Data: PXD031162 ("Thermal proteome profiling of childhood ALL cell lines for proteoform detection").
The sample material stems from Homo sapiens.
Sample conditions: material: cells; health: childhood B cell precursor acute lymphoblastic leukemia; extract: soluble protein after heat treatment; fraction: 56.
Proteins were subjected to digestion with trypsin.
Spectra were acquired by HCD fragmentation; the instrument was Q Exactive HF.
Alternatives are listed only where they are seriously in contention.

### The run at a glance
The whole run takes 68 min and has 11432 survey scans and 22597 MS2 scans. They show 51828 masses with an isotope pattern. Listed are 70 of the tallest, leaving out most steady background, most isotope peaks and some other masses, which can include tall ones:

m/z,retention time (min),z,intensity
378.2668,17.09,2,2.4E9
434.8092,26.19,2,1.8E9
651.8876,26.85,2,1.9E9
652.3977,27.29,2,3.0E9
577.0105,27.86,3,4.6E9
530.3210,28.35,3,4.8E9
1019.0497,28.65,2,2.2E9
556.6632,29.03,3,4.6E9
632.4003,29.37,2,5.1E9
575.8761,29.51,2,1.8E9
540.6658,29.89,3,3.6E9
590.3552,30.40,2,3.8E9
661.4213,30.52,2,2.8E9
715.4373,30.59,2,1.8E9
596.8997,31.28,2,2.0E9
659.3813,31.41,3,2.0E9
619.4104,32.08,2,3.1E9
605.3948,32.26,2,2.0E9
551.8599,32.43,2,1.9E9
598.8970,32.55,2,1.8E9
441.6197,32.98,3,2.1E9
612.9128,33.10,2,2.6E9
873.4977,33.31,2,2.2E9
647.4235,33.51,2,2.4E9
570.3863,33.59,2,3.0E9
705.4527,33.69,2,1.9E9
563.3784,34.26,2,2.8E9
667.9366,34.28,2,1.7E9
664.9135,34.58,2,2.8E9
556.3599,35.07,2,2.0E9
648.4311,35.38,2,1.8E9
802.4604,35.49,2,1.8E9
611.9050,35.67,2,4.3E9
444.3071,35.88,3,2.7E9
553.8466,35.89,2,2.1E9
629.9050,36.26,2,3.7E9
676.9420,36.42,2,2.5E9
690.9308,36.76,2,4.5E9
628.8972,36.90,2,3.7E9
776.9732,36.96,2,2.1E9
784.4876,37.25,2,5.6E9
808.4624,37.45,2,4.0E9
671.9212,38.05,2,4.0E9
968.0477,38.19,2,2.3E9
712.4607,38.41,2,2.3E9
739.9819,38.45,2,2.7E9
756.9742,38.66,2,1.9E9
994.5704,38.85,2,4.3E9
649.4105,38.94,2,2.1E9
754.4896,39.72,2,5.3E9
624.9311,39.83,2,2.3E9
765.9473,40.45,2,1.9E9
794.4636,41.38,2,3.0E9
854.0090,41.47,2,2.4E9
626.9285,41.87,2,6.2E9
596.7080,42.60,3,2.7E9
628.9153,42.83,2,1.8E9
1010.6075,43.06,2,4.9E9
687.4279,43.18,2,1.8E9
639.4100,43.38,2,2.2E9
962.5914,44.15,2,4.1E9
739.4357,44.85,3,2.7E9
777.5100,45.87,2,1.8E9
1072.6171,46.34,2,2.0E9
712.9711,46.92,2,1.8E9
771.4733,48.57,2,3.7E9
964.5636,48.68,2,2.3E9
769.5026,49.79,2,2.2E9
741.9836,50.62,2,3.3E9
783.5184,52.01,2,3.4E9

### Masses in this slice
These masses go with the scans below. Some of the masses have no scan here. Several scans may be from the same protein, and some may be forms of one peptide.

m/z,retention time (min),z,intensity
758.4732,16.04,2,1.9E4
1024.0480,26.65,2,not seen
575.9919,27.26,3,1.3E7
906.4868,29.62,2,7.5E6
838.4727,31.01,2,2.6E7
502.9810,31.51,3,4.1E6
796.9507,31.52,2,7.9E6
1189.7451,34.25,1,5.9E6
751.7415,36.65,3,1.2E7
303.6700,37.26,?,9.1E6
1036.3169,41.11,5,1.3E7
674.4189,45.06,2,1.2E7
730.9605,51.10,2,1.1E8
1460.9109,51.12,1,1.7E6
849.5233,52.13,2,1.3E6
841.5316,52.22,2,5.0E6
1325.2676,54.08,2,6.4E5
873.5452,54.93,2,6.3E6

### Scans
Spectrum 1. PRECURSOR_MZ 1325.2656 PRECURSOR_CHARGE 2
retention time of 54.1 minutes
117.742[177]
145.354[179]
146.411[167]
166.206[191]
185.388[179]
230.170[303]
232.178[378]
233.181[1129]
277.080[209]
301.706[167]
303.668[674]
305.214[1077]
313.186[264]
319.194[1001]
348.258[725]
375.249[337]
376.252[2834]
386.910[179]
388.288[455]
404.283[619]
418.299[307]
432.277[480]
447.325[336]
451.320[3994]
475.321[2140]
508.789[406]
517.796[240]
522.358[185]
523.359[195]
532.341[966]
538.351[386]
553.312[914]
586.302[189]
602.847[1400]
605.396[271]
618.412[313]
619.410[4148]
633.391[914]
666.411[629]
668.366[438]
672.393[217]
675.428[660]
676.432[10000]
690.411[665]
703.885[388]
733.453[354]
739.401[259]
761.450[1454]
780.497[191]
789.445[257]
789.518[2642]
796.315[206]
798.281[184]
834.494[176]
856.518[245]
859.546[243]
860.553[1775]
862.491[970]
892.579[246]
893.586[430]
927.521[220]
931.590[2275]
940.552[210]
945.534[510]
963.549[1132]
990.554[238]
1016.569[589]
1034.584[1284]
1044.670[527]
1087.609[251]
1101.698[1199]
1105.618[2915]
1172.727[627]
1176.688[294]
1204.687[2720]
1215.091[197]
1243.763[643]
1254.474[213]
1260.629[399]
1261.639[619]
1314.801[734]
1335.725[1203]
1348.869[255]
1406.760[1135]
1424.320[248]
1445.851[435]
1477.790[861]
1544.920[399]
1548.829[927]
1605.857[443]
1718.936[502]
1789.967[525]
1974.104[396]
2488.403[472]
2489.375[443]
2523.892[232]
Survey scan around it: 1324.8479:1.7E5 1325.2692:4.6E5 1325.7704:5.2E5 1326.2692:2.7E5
Proposed sequence: [TMTpro]-AVGTGATTAAVMAAAGIAAIGPAK[TMTpro] (99%)
Fragment matches:
m/z 305.214: tag ion
m/z 313.186: internal AAGI
m/z 348.258: a1
m/z 376.252: b1
m/z 447.325: a2
m/z 451.320: y1
m/z 475.321: b2
m/z 522.358: y2
m/z 532.341: b3
m/z 605.396: a4
m/z 619.410: y3
m/z 633.391: b4
m/z 672.393: b5-H2O
m/z 676.432: y4
m/z 690.411: b5
m/z 733.453: a6
m/z 761.450: b6
m/z 789.518: y5
m/z 860.553: y6
m/z 862.491: b7
m/z 931.590: y7
m/z 945.534: b8-H2O
m/z 963.549: b8
m/z 1016.569: b9-H2O
m/z 1034.584: b9
m/z 1044.670: y8
m/z 1087.609: b10-H2O
m/z 1101.698: y9
m/z 1105.618: b10
m/z 1172.727: y10
m/z 1176.688: a11
m/z 1204.687: b11
m/z 1243.763: y11
m/z 1314.801: y12
m/z 1335.725: b12
m/z 1406.760: b13
m/z 1445.851: y13
m/z 1477.790: b14
m/z 1544.920: y14
m/z 1548.829: b15
m/z 1605.857: b16
m/z 1718.936: b17
m/z 1789.967: b18
m/z 1974.104: b20

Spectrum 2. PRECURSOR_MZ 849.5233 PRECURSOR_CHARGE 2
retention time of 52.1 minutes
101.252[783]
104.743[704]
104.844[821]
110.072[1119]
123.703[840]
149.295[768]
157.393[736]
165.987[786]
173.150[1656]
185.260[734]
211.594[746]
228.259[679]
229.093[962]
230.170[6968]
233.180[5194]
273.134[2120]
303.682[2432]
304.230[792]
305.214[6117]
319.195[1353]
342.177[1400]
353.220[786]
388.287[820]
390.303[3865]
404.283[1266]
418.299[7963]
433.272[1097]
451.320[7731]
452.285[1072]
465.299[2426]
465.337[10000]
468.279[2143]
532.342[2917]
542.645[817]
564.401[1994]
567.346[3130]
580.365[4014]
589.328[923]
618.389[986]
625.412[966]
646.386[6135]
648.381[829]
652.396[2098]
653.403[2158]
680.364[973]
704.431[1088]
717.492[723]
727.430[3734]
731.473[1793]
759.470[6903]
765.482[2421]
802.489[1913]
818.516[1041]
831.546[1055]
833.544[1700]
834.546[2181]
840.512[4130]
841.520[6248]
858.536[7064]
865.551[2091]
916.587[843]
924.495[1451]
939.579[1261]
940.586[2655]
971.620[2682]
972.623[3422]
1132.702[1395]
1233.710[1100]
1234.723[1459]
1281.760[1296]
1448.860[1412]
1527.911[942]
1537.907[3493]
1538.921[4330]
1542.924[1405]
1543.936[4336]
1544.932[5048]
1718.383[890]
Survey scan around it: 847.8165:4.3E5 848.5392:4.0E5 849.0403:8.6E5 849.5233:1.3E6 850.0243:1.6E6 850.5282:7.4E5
Proposed sequence: unknown

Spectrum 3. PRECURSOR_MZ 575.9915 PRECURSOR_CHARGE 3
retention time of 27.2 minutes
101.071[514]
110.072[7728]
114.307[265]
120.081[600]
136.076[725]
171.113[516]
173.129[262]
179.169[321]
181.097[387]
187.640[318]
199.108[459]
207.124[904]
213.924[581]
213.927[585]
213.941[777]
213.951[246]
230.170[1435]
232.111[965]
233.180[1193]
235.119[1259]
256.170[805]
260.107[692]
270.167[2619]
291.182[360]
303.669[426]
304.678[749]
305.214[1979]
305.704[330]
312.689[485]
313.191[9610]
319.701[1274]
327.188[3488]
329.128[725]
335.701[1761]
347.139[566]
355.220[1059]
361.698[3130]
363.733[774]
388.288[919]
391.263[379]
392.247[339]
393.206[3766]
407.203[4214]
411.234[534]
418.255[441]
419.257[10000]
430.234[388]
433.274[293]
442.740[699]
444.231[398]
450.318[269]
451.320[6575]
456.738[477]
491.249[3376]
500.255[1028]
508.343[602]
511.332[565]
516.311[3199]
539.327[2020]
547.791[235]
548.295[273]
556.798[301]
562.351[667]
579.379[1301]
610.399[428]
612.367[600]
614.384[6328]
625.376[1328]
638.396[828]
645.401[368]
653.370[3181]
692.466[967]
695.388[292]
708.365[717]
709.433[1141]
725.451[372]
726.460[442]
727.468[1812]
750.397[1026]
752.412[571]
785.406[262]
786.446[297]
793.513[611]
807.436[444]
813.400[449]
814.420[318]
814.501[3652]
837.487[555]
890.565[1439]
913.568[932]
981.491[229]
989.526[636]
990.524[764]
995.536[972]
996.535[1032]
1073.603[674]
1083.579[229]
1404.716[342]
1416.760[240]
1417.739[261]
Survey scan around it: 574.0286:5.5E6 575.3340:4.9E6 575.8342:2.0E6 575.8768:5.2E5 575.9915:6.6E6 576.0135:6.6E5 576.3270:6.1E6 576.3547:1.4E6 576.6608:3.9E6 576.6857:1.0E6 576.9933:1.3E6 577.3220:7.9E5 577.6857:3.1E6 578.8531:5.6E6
Proposed sequence: [TMTpro]-NPHC[Carbamidomethyl]VSLYK[TMTpro] (99%)
Fragment matches:
m/z 110.072: immonium H
m/z 136.076: immonium Y
m/z 207.124: internal PH-CO
m/z 232.111: internal C[Carbamidomethyl]V-CO
m/z 235.119: internal PH
m/z 260.107: internal C[Carbamidomethyl]V
m/z 305.214: tag ion
m/z 327.188: b3++
m/z 329.128: internal C[Carbamidomethyl]VS-H2O
m/z 347.139: internal C[Carbamidomethyl]VS
m/z 391.263: a1
m/z 407.203: b4++
m/z 419.257: b1
m/z 451.320: y1
m/z 456.738: b5++
m/z 491.249: b6-H2O++
m/z 500.255: b6++
m/z 516.311: b2
m/z 547.791: b7-H2O++
m/z 548.295: b7-H2O++ isotope
m/z 556.798: b7++
m/z 614.384: y2
m/z 625.376: a3
m/z 653.370: b3
m/z 727.468: y3
m/z 785.406: a4
m/z 813.400: b4
m/z 814.501: y4
m/z 913.568: y5
m/z 981.491: b6-H2O
m/z 1073.603: y6

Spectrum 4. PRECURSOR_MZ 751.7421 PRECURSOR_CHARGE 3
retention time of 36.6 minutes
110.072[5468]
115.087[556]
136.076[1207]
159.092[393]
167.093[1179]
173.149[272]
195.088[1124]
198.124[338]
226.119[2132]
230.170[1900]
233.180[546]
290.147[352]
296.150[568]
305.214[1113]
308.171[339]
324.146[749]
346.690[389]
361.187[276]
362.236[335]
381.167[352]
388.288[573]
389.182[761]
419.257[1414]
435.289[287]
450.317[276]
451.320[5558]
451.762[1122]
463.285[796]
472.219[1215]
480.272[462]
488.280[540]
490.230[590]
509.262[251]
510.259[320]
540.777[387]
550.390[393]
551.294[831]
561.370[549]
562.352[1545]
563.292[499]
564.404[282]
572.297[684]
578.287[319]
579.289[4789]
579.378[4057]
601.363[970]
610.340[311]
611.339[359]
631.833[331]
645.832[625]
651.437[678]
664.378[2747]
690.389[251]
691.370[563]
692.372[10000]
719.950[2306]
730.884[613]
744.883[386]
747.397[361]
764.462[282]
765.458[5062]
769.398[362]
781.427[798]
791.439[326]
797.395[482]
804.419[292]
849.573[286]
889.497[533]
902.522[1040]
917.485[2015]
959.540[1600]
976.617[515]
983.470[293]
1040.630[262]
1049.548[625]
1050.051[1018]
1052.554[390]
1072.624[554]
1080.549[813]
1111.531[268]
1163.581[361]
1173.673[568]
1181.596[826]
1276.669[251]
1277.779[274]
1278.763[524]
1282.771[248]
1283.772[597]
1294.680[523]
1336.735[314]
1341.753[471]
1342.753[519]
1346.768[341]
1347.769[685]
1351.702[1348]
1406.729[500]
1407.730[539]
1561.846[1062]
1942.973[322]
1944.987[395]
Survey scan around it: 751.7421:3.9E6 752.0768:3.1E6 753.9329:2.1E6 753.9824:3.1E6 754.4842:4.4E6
Proposed sequence: [TMTpro]-NC[Carbamidomethyl]IPQYTLGHWQK[TMTpro] (99%)
Fragment matches:
m/z 110.072: immonium H
m/z 136.076: immonium Y
m/z 159.092: immonium W
m/z 167.093: internal GH-CO
m/z 195.088: internal GH
m/z 198.124: internal PQ-CO
m/z 226.119: internal PQ
m/z 296.150: internal HW-CO
m/z 305.214: tag ion
m/z 308.171: internal LGH
m/z 324.146: internal HW
m/z 381.167: internal GHW
m/z 389.182: internal PQY
m/z 419.257: b1
m/z 451.320: y1
m/z 451.762: y4++
m/z 480.272: y5++
m/z 490.230: internal PQYT
m/z 551.294: a2
m/z 561.370: y2-H2O
m/z 562.352: y2-NH3
m/z 579.289: b2
m/z 579.378: y2
m/z 664.378: a3
m/z 692.372: b3
m/z 744.883: b10++
m/z 765.458: y3
m/z 781.427: y10++
m/z 902.522: y4
m/z 917.485: b5
m/z 959.540: y5
m/z 1052.554: a6
m/z 1072.624: y6
m/z 1080.549: b6
m/z 1163.581: b7-H2O
m/z 1173.673: y7
m/z 1181.596: b7
m/z 1276.669: b8-H2O
m/z 1294.680: b8
m/z 1336.735: y8
m/z 1351.702: b9
m/z 1561.846: y10

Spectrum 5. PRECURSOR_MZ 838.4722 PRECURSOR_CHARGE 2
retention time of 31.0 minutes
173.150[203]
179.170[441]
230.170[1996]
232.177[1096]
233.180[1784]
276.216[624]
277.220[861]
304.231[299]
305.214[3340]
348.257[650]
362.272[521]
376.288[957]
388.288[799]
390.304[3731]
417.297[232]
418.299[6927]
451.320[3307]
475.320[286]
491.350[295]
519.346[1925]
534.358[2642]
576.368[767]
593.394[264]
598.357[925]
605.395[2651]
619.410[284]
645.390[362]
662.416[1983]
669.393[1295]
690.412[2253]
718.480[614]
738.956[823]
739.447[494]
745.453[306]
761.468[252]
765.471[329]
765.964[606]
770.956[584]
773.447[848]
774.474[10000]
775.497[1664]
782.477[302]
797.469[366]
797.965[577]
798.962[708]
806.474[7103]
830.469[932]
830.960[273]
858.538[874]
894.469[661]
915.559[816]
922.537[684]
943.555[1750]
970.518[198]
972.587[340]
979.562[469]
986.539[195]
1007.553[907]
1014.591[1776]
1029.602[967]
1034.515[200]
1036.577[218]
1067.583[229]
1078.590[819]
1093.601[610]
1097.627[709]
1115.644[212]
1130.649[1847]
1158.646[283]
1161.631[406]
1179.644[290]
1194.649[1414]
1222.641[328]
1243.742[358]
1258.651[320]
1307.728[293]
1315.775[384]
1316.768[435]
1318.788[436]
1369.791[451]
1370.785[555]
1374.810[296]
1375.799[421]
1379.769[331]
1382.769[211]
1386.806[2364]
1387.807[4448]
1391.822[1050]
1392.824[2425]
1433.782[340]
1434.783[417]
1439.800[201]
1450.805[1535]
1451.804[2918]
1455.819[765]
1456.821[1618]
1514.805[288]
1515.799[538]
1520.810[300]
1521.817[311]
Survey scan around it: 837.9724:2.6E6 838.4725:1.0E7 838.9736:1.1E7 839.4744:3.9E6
Proposed sequence: [TMTpro]-ITGNM[Oxidation]GLAM[Oxidation]K[TMTpro] (99%)
Fragment matches:
m/z 305.214: tag ion
m/z 390.304: a1
m/z 418.299: b1
m/z 451.320: y1
m/z 491.350: a2
m/z 519.346: b2
m/z 534.358: y2-CH4SO
m/z 576.368: b3
m/z 598.357: y2
m/z 605.395: y3-CH4SO
m/z 662.416: a4
m/z 669.393: y3
m/z 690.412: b4
m/z 718.480: y4-CH4SO
m/z 773.447: b5-CH4SO
m/z 775.497: y5-CH4SO
m/z 782.477: y4
m/z 806.474: precursor-CH4SO++
m/z 830.469: b6-CH4SO
m/z 894.469: b6
m/z 922.537: y6-CH4SO
m/z 943.555: b7-CH4SO
m/z 979.562: a7
m/z 986.539: y6
m/z 1007.553: b7
m/z 1014.591: b8-CH4SO
m/z 1036.577: y7-CH4SO
m/z 1078.590: b8
m/z 1093.601: y8-CH4SO
m/z 1161.631: b9-CH4SO
m/z 1194.649: y9-CH4SO
m/z 1258.651: y9

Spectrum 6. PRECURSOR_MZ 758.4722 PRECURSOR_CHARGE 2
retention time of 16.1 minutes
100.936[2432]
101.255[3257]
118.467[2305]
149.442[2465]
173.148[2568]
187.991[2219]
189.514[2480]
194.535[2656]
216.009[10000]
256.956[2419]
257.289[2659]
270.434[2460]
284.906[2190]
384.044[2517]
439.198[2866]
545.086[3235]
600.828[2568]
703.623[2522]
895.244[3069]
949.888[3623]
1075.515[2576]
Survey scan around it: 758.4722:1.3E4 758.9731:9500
Proposed sequence: none found

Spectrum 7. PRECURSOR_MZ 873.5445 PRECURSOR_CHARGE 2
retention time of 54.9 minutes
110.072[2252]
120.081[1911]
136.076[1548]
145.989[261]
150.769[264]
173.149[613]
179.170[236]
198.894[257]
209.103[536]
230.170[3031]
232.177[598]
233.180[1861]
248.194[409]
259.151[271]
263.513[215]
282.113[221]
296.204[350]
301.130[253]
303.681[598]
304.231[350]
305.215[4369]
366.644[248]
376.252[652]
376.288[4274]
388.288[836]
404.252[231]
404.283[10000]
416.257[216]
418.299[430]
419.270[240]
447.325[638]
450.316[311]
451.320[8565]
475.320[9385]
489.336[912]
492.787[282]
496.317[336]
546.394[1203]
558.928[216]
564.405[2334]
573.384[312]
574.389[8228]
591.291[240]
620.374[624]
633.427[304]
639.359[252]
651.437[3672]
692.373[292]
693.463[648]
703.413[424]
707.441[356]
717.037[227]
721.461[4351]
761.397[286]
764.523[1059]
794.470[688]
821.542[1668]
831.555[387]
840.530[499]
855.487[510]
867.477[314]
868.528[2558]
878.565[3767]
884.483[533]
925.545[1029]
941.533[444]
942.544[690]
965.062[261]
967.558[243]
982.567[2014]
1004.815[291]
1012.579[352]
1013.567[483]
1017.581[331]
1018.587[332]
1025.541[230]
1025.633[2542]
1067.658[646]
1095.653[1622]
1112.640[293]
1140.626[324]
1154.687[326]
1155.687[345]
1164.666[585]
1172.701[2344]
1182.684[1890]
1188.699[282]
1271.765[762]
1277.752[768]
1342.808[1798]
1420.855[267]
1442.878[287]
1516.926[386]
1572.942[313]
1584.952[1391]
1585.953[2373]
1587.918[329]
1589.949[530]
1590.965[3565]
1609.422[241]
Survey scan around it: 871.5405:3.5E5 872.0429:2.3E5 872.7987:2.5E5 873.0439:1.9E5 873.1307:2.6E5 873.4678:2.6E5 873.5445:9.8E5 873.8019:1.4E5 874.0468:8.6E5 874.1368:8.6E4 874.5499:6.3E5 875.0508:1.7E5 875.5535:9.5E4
Proposed sequence: [TMTpro]-VAVFFGGLSIK[TMTpro] (99%)
Fragment matches:
m/z 120.081: immonium F
m/z 305.215: tag ion
m/z 376.288: a1
m/z 404.283: b1
m/z 447.325: a2
m/z 451.320: y1
m/z 475.320: b2
m/z 546.394: a3
m/z 564.405: y2
m/z 574.389: b3
m/z 633.427: y3-H2O
m/z 651.437: y3
m/z 693.463: a4
m/z 721.461: b4
m/z 764.523: y4
m/z 821.542: y5
m/z 840.530: a5
m/z 868.528: b5
m/z 878.565: y6
m/z 925.545: b6
m/z 982.567: b7
m/z 1025.633: y7
m/z 1067.658: a8
m/z 1095.653: b8
m/z 1154.687: y8-H2O
m/z 1155.687: y8-H2O isotope
m/z 1164.666: b9-H2O
m/z 1172.701: y8
m/z 1182.684: b9
m/z 1271.765: y9
m/z 1277.752: b10-H2O
m/z 1342.808: y10

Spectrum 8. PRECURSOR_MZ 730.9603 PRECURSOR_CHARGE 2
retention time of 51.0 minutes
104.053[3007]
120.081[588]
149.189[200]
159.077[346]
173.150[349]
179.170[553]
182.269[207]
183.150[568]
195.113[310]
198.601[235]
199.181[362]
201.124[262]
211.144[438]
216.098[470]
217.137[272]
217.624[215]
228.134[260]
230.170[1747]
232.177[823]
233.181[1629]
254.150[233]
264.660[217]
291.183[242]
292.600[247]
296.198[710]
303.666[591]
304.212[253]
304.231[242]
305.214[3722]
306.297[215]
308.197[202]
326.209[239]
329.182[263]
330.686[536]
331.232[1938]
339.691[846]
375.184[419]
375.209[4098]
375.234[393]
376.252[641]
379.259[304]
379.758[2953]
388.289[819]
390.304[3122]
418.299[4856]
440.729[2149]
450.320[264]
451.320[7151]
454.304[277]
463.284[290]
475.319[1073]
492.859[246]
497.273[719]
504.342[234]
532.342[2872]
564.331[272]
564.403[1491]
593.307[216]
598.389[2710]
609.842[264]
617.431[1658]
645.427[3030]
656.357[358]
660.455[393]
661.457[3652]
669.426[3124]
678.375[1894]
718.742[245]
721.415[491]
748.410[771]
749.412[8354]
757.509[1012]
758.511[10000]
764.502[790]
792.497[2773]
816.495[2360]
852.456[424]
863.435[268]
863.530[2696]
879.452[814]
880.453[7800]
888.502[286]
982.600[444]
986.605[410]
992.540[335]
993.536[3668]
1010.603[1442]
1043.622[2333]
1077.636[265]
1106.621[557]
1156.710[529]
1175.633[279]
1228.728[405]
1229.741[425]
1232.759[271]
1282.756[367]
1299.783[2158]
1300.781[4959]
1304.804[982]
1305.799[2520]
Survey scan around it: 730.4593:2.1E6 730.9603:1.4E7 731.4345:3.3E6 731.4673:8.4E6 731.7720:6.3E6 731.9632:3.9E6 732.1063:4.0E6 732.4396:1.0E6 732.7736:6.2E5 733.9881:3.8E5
Proposed sequence: [TMTpro]-IGGIFAFK[TMTpro] (99%)
Fragment matches:
m/z 120.081: immonium F
m/z 228.134: internal GGI
m/z 305.214: tag ion
m/z 390.304: a1
m/z 418.299: b1
m/z 451.320: y1
m/z 475.319: b2
m/z 504.342: a3
m/z 532.342: b3
m/z 598.389: y2
m/z 617.431: a4
m/z 645.427: b4
m/z 669.426: y3
m/z 764.502: a5
m/z 792.497: b5
m/z 816.495: y4
m/z 863.530: b6
m/z 982.600: a7
m/z 986.605: y6
m/z 1010.603: b7
m/z 1043.622: y7

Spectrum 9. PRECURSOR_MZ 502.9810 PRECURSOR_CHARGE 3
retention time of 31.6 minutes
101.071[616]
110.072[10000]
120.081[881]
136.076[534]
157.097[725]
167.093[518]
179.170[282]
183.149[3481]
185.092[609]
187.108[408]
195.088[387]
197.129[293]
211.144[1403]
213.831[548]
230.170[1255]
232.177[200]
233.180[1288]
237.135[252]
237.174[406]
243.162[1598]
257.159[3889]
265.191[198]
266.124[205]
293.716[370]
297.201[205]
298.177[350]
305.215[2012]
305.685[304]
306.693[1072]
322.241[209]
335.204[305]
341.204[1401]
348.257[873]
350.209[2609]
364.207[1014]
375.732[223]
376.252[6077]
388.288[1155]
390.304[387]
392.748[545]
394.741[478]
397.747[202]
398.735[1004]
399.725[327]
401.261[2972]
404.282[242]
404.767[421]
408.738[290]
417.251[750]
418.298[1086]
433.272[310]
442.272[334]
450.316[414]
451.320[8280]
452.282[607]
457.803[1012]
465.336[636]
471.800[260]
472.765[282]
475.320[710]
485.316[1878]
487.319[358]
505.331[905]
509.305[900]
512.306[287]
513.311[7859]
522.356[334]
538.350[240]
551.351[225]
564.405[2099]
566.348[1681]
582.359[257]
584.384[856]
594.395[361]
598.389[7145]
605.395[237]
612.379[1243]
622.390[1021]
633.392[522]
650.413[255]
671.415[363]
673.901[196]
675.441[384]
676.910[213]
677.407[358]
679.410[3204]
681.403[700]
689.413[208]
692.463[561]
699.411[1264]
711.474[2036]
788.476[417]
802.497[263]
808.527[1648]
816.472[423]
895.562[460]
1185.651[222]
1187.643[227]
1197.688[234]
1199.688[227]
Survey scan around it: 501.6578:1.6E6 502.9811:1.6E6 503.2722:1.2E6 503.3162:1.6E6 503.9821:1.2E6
Proposed sequence: [TMTpro]-AHVSPLFK[TMTpro] (99%)
Fragment matches:
m/z 110.072: immonium H
m/z 120.081: immonium F
m/z 157.097: internal SP-CO
m/z 183.149: internal PL-CO
m/z 185.092: internal SP
m/z 187.108: internal VS
m/z 211.144: internal PL
m/z 237.135: internal HV
m/z 257.159: b2++
m/z 298.177: internal SPL
m/z 305.215: tag ion
m/z 306.693: b3++
m/z 341.204: b4-H2O++
m/z 348.257: a1
m/z 350.209: b4++
m/z 376.252: b1
m/z 398.735: b5++
m/z 404.767: y4++
m/z 451.320: y1
m/z 485.316: a2
m/z 513.311: b2
m/z 566.348: y7++
m/z 584.384: a3
m/z 598.389: y2
m/z 612.379: b3
m/z 671.415: a4
m/z 681.403: b4-H2O
m/z 699.411: b4
m/z 711.474: y3
m/z 808.527: y4
m/z 895.562: y5

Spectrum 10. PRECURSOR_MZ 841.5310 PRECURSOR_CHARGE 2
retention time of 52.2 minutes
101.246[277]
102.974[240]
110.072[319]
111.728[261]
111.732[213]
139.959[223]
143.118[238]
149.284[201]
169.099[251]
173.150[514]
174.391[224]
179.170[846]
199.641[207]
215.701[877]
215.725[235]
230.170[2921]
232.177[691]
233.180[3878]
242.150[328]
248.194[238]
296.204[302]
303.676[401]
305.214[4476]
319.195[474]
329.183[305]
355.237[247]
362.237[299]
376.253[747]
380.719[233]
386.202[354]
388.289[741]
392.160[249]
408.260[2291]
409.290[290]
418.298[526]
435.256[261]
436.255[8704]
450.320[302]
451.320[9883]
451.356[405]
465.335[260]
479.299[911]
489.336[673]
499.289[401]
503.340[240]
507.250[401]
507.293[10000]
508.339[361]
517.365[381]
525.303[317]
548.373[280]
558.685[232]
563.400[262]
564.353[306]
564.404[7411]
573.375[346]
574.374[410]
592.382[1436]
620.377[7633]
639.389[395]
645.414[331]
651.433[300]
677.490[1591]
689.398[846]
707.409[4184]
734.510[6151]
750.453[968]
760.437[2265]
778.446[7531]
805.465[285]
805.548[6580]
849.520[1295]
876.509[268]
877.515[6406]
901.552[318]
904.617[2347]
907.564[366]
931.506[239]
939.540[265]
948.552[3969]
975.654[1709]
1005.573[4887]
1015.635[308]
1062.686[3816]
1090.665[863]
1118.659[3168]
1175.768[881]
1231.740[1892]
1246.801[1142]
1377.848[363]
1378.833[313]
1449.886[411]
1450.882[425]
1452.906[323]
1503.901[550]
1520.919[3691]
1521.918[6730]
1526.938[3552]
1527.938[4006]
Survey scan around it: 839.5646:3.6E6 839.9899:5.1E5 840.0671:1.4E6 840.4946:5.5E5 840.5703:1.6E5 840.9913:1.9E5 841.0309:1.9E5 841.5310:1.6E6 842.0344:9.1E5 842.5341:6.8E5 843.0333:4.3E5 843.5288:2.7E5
Proposed sequence: [TMTpro]-MAISAVAGILK[TMTpro] (99%)
Fragment matches:
m/z 242.150: internal AVA
m/z 305.214: tag ion
m/z 329.183: internal SAVA
m/z 355.237: internal AGIL
m/z 408.260: a1
m/z 436.255: b1
m/z 451.320: y1
m/z 479.299: a2
m/z 507.293: b2
m/z 564.404: y2
m/z 592.382: a3
m/z 620.377: b3
m/z 677.490: y3
m/z 689.398: b4-H2O
m/z 707.409: b4
m/z 734.510: y4
m/z 750.453: a5
m/z 760.437: b5-H2O
m/z 778.446: b5
m/z 805.548: y5
m/z 849.520: a6
m/z 877.515: b6
m/z 904.617: y6
m/z 948.552: b7
m/z 975.654: y7
m/z 1005.573: b8
m/z 1062.686: y8
m/z 1090.665: a9
m/z 1118.659: b9
m/z 1175.768: y9
m/z 1231.740: b10
m/z 1246.801: y10

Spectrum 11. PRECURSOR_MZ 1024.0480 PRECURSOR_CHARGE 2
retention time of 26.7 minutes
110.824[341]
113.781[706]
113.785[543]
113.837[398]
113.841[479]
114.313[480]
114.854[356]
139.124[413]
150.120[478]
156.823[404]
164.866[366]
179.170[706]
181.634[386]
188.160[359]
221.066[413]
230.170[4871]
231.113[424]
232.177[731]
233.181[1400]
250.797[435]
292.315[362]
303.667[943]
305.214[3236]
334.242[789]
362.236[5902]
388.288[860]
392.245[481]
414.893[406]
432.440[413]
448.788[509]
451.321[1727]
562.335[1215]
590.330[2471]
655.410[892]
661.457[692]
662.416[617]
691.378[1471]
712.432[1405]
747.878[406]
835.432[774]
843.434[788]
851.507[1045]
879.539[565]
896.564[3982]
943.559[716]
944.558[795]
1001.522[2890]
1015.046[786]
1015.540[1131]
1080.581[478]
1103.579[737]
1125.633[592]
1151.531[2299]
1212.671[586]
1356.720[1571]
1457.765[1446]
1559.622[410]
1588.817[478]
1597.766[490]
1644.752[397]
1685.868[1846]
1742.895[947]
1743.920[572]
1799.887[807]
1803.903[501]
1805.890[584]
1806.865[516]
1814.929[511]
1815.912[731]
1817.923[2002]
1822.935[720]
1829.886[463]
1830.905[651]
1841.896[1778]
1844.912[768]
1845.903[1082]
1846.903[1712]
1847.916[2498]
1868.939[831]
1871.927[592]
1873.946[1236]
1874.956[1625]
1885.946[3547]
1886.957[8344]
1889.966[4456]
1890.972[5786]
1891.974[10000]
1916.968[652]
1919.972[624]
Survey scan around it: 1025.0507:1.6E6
Proposed sequence: none found

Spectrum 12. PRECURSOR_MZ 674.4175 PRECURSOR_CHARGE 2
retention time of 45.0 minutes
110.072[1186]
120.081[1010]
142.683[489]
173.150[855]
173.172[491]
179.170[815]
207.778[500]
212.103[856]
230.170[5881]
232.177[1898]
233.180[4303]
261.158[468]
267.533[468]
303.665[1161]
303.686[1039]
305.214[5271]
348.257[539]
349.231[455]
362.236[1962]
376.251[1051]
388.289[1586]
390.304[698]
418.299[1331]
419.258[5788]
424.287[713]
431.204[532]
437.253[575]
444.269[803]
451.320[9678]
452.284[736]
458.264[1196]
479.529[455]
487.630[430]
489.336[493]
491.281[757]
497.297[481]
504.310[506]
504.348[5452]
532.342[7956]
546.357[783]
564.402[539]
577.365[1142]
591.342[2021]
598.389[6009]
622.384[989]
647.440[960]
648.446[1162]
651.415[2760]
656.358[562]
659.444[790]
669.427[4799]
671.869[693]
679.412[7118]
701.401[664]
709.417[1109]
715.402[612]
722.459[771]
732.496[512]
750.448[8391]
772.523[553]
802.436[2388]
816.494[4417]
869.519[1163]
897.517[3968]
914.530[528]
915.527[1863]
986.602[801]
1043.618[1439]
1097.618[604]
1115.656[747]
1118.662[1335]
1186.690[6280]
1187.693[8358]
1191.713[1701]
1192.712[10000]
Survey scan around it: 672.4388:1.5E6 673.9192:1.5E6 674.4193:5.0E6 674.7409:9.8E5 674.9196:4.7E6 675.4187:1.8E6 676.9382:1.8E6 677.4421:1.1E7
Against scan 8, the neutral mass is about 113.09 Da lighter. Recurring here: that scan's y1, y2, y3, y4 and y6. Shifted by that mass: that scan's b2 to 362.236 (b1 here), b3 to 419.258 (b2 here), b4 to 532.342 (b3 here), b5 to 679.412 (b4 here), b6 to 750.448 (b5 here).
Proposed sequence: [TMTpro]-GGIFAFK[TMTpro] (99%)
Fragment matches:
m/z 120.081: immonium F
m/z 261.158: internal IF
m/z 305.214: tag ion
m/z 362.236: b1
m/z 419.258: b2
m/z 451.320: y1
m/z 504.348: a3
m/z 532.342: b3
m/z 598.389: y2
m/z 651.415: y3-H2O
m/z 669.427: y3
m/z 679.412: b4
m/z 750.448: b5
m/z 816.494: y4
m/z 869.519: a6
m/z 897.517: b6
m/z 986.602: y6

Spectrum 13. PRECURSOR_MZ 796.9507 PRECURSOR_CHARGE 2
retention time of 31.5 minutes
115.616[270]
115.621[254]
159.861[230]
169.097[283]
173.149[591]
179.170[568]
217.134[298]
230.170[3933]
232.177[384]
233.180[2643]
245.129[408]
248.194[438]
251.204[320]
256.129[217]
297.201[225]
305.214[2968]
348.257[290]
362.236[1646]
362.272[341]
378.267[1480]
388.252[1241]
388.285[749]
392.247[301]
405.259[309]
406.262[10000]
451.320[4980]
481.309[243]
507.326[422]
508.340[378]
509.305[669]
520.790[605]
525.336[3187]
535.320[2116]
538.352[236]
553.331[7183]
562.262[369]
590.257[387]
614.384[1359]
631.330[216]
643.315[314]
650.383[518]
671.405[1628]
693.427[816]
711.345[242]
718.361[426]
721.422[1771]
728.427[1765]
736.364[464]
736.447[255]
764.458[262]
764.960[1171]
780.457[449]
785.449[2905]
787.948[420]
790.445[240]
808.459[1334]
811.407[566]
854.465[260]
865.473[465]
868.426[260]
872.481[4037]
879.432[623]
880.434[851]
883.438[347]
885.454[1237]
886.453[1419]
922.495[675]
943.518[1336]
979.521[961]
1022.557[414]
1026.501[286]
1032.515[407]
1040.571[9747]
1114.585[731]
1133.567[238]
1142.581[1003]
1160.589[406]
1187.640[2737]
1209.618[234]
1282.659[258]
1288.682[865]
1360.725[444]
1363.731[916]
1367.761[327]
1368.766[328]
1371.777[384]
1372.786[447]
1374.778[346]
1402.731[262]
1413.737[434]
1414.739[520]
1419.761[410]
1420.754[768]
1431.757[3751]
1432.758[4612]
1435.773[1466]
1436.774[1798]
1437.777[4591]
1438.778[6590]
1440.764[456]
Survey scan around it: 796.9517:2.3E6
Proposed sequence: [TMTpro]-TFPASGGGYK[TMTpro] (99%)
Fragment matches:
m/z 169.097: internal PA
m/z 217.134: internal FP-CO
m/z 245.129: internal FP
m/z 256.129: internal PAS
m/z 305.214: tag ion
m/z 378.267: a1
m/z 406.262: b1
m/z 451.320: y1
m/z 520.790: y8++
m/z 525.336: a2
m/z 535.320: b2-H2O
m/z 553.331: b2
m/z 614.384: y2
m/z 650.383: b3
m/z 671.405: y3
m/z 693.427: a4
m/z 721.422: b4
m/z 728.427: y4
m/z 780.457: a5
m/z 785.449: y5
m/z 787.948: precursor-H2O++
m/z 790.445: b5-H2O
m/z 808.459: b5
m/z 854.465: y6-H2O
m/z 865.473: b6
m/z 872.481: y6
m/z 922.495: b7
m/z 943.518: y7
m/z 979.521: b8
m/z 1022.557: y8-H2O
m/z 1040.571: y8
m/z 1114.585: a9
m/z 1142.581: b9
m/z 1187.640: y9

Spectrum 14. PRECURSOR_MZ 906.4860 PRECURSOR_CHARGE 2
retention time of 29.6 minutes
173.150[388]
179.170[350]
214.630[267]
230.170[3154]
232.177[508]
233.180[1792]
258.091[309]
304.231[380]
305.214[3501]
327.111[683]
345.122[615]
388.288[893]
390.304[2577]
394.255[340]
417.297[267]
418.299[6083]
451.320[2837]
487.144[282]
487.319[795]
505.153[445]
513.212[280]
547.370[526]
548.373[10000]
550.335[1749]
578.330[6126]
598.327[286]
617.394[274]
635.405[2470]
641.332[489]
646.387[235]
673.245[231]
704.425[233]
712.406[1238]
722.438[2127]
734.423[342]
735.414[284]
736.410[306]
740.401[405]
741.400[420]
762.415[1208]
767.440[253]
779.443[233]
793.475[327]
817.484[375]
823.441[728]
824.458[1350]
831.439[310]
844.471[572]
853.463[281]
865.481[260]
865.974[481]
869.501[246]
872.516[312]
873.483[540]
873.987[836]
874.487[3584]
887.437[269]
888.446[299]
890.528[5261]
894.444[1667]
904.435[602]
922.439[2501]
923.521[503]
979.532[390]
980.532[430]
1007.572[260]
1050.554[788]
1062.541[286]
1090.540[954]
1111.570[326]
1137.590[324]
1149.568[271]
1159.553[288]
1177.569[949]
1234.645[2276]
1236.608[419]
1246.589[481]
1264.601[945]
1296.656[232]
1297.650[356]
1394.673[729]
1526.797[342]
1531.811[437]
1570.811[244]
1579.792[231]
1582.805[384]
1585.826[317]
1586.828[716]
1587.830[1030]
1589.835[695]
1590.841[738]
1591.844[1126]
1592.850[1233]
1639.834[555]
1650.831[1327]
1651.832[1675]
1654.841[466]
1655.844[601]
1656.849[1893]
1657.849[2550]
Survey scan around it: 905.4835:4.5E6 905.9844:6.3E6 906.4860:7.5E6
Proposed sequence: [TMTpro]-LC[Carbamidomethyl]PSC[Carbamidomethyl]PASSPK[TMTpro] (99%)
Fragment matches:
m/z 258.091: internal C[Carbamidomethyl]P
m/z 305.214: tag ion
m/z 327.111: internal C[Carbamidomethyl]PS-H2O
m/z 345.122: internal C[Carbamidomethyl]PS
m/z 390.304: a1
m/z 418.299: b1
m/z 451.320: y1
m/z 505.153: internal C[Carbamidomethyl]PSC[Carbamidomethyl]
m/z 513.212: internal PSC[Carbamidomethyl]PA
m/z 548.373: y2
m/z 550.335: a2
m/z 578.330: b2
m/z 617.394: y3-H2O
m/z 635.405: y3
m/z 704.425: y4-H2O
m/z 722.438: y4
m/z 734.423: a4
m/z 762.415: b4
m/z 793.475: y5
m/z 872.516: y6-H2O
m/z 890.528: y6
m/z 904.435: b5-H2O
m/z 922.439: b5
m/z 1050.554: y7
m/z 1062.541: a7
m/z 1090.540: b7
m/z 1137.590: y8
m/z 1149.568: a8
m/z 1159.553: b8-H2O
m/z 1177.569: b8
m/z 1234.645: y9
m/z 1236.608: a9
m/z 1246.589: b9-H2O
m/z 1264.601: b9
m/z 1394.673: y10

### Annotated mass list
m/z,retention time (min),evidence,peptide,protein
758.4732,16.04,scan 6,unlabelled,-
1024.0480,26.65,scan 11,unlabelled,-
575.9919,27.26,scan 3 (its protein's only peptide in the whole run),[TMTpro]-NPHC[Carbamidomethyl]VSLYK[TMTpro],DPP8 (rests on one peptide)
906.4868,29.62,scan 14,[TMTpro]-LC[Carbamidomethyl]PSC[Carbamidomethyl]PASSPK[TMTpro],IRS2
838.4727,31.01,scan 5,[TMTpro]-ITGNM[Oxidation]GLAM[Oxidation]K[TMTpro],SCP2
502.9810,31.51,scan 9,[TMTpro]-AHVSPLFK[TMTpro],PAXIP1
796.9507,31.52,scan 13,[TMTpro]-TFPASGGGYK[TMTpro],IRS2
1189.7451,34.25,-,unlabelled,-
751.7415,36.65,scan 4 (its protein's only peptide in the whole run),[TMTpro]-NC[Carbamidomethyl]IPQYTLGHWQK[TMTpro],PPOX (rests on one peptide)
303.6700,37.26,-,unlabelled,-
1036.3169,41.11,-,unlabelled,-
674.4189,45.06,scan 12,[TMTpro]-GGIFAFK[TMTpro],SCP2
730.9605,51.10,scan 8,[TMTpro]-IGGIFAFK[TMTpro],SCP2
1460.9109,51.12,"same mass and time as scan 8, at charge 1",[TMTpro]-IGGIFAFK[TMTpro],SCP2
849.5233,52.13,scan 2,unlabelled,-
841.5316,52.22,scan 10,[TMTpro]-MAISAVAGILK[TMTpro],PSME4
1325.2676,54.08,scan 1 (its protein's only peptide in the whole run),[TMTpro]-AVGTGATTAAVMAAAGIAAIGPAK[TMTpro],MAP1B (rests on one peptide)
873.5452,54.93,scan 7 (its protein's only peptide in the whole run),[TMTpro]-VAVFFGGLSIK[TMTpro],DDX39B (rests on one peptide)

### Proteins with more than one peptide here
- Scans 5, 8 and 12: 3 peptides of Sterol carrier protein 2 (SCP2, P22307). These scans cover residues 455-462 and 525-534 of its 547 residues.
- Scans 13 and 14: 2 peptides of Insulin receptor substrate 2 (IRS2, Q9Y4H2). These scans cover residues 612-622 and 719-728 of its 1338 residues.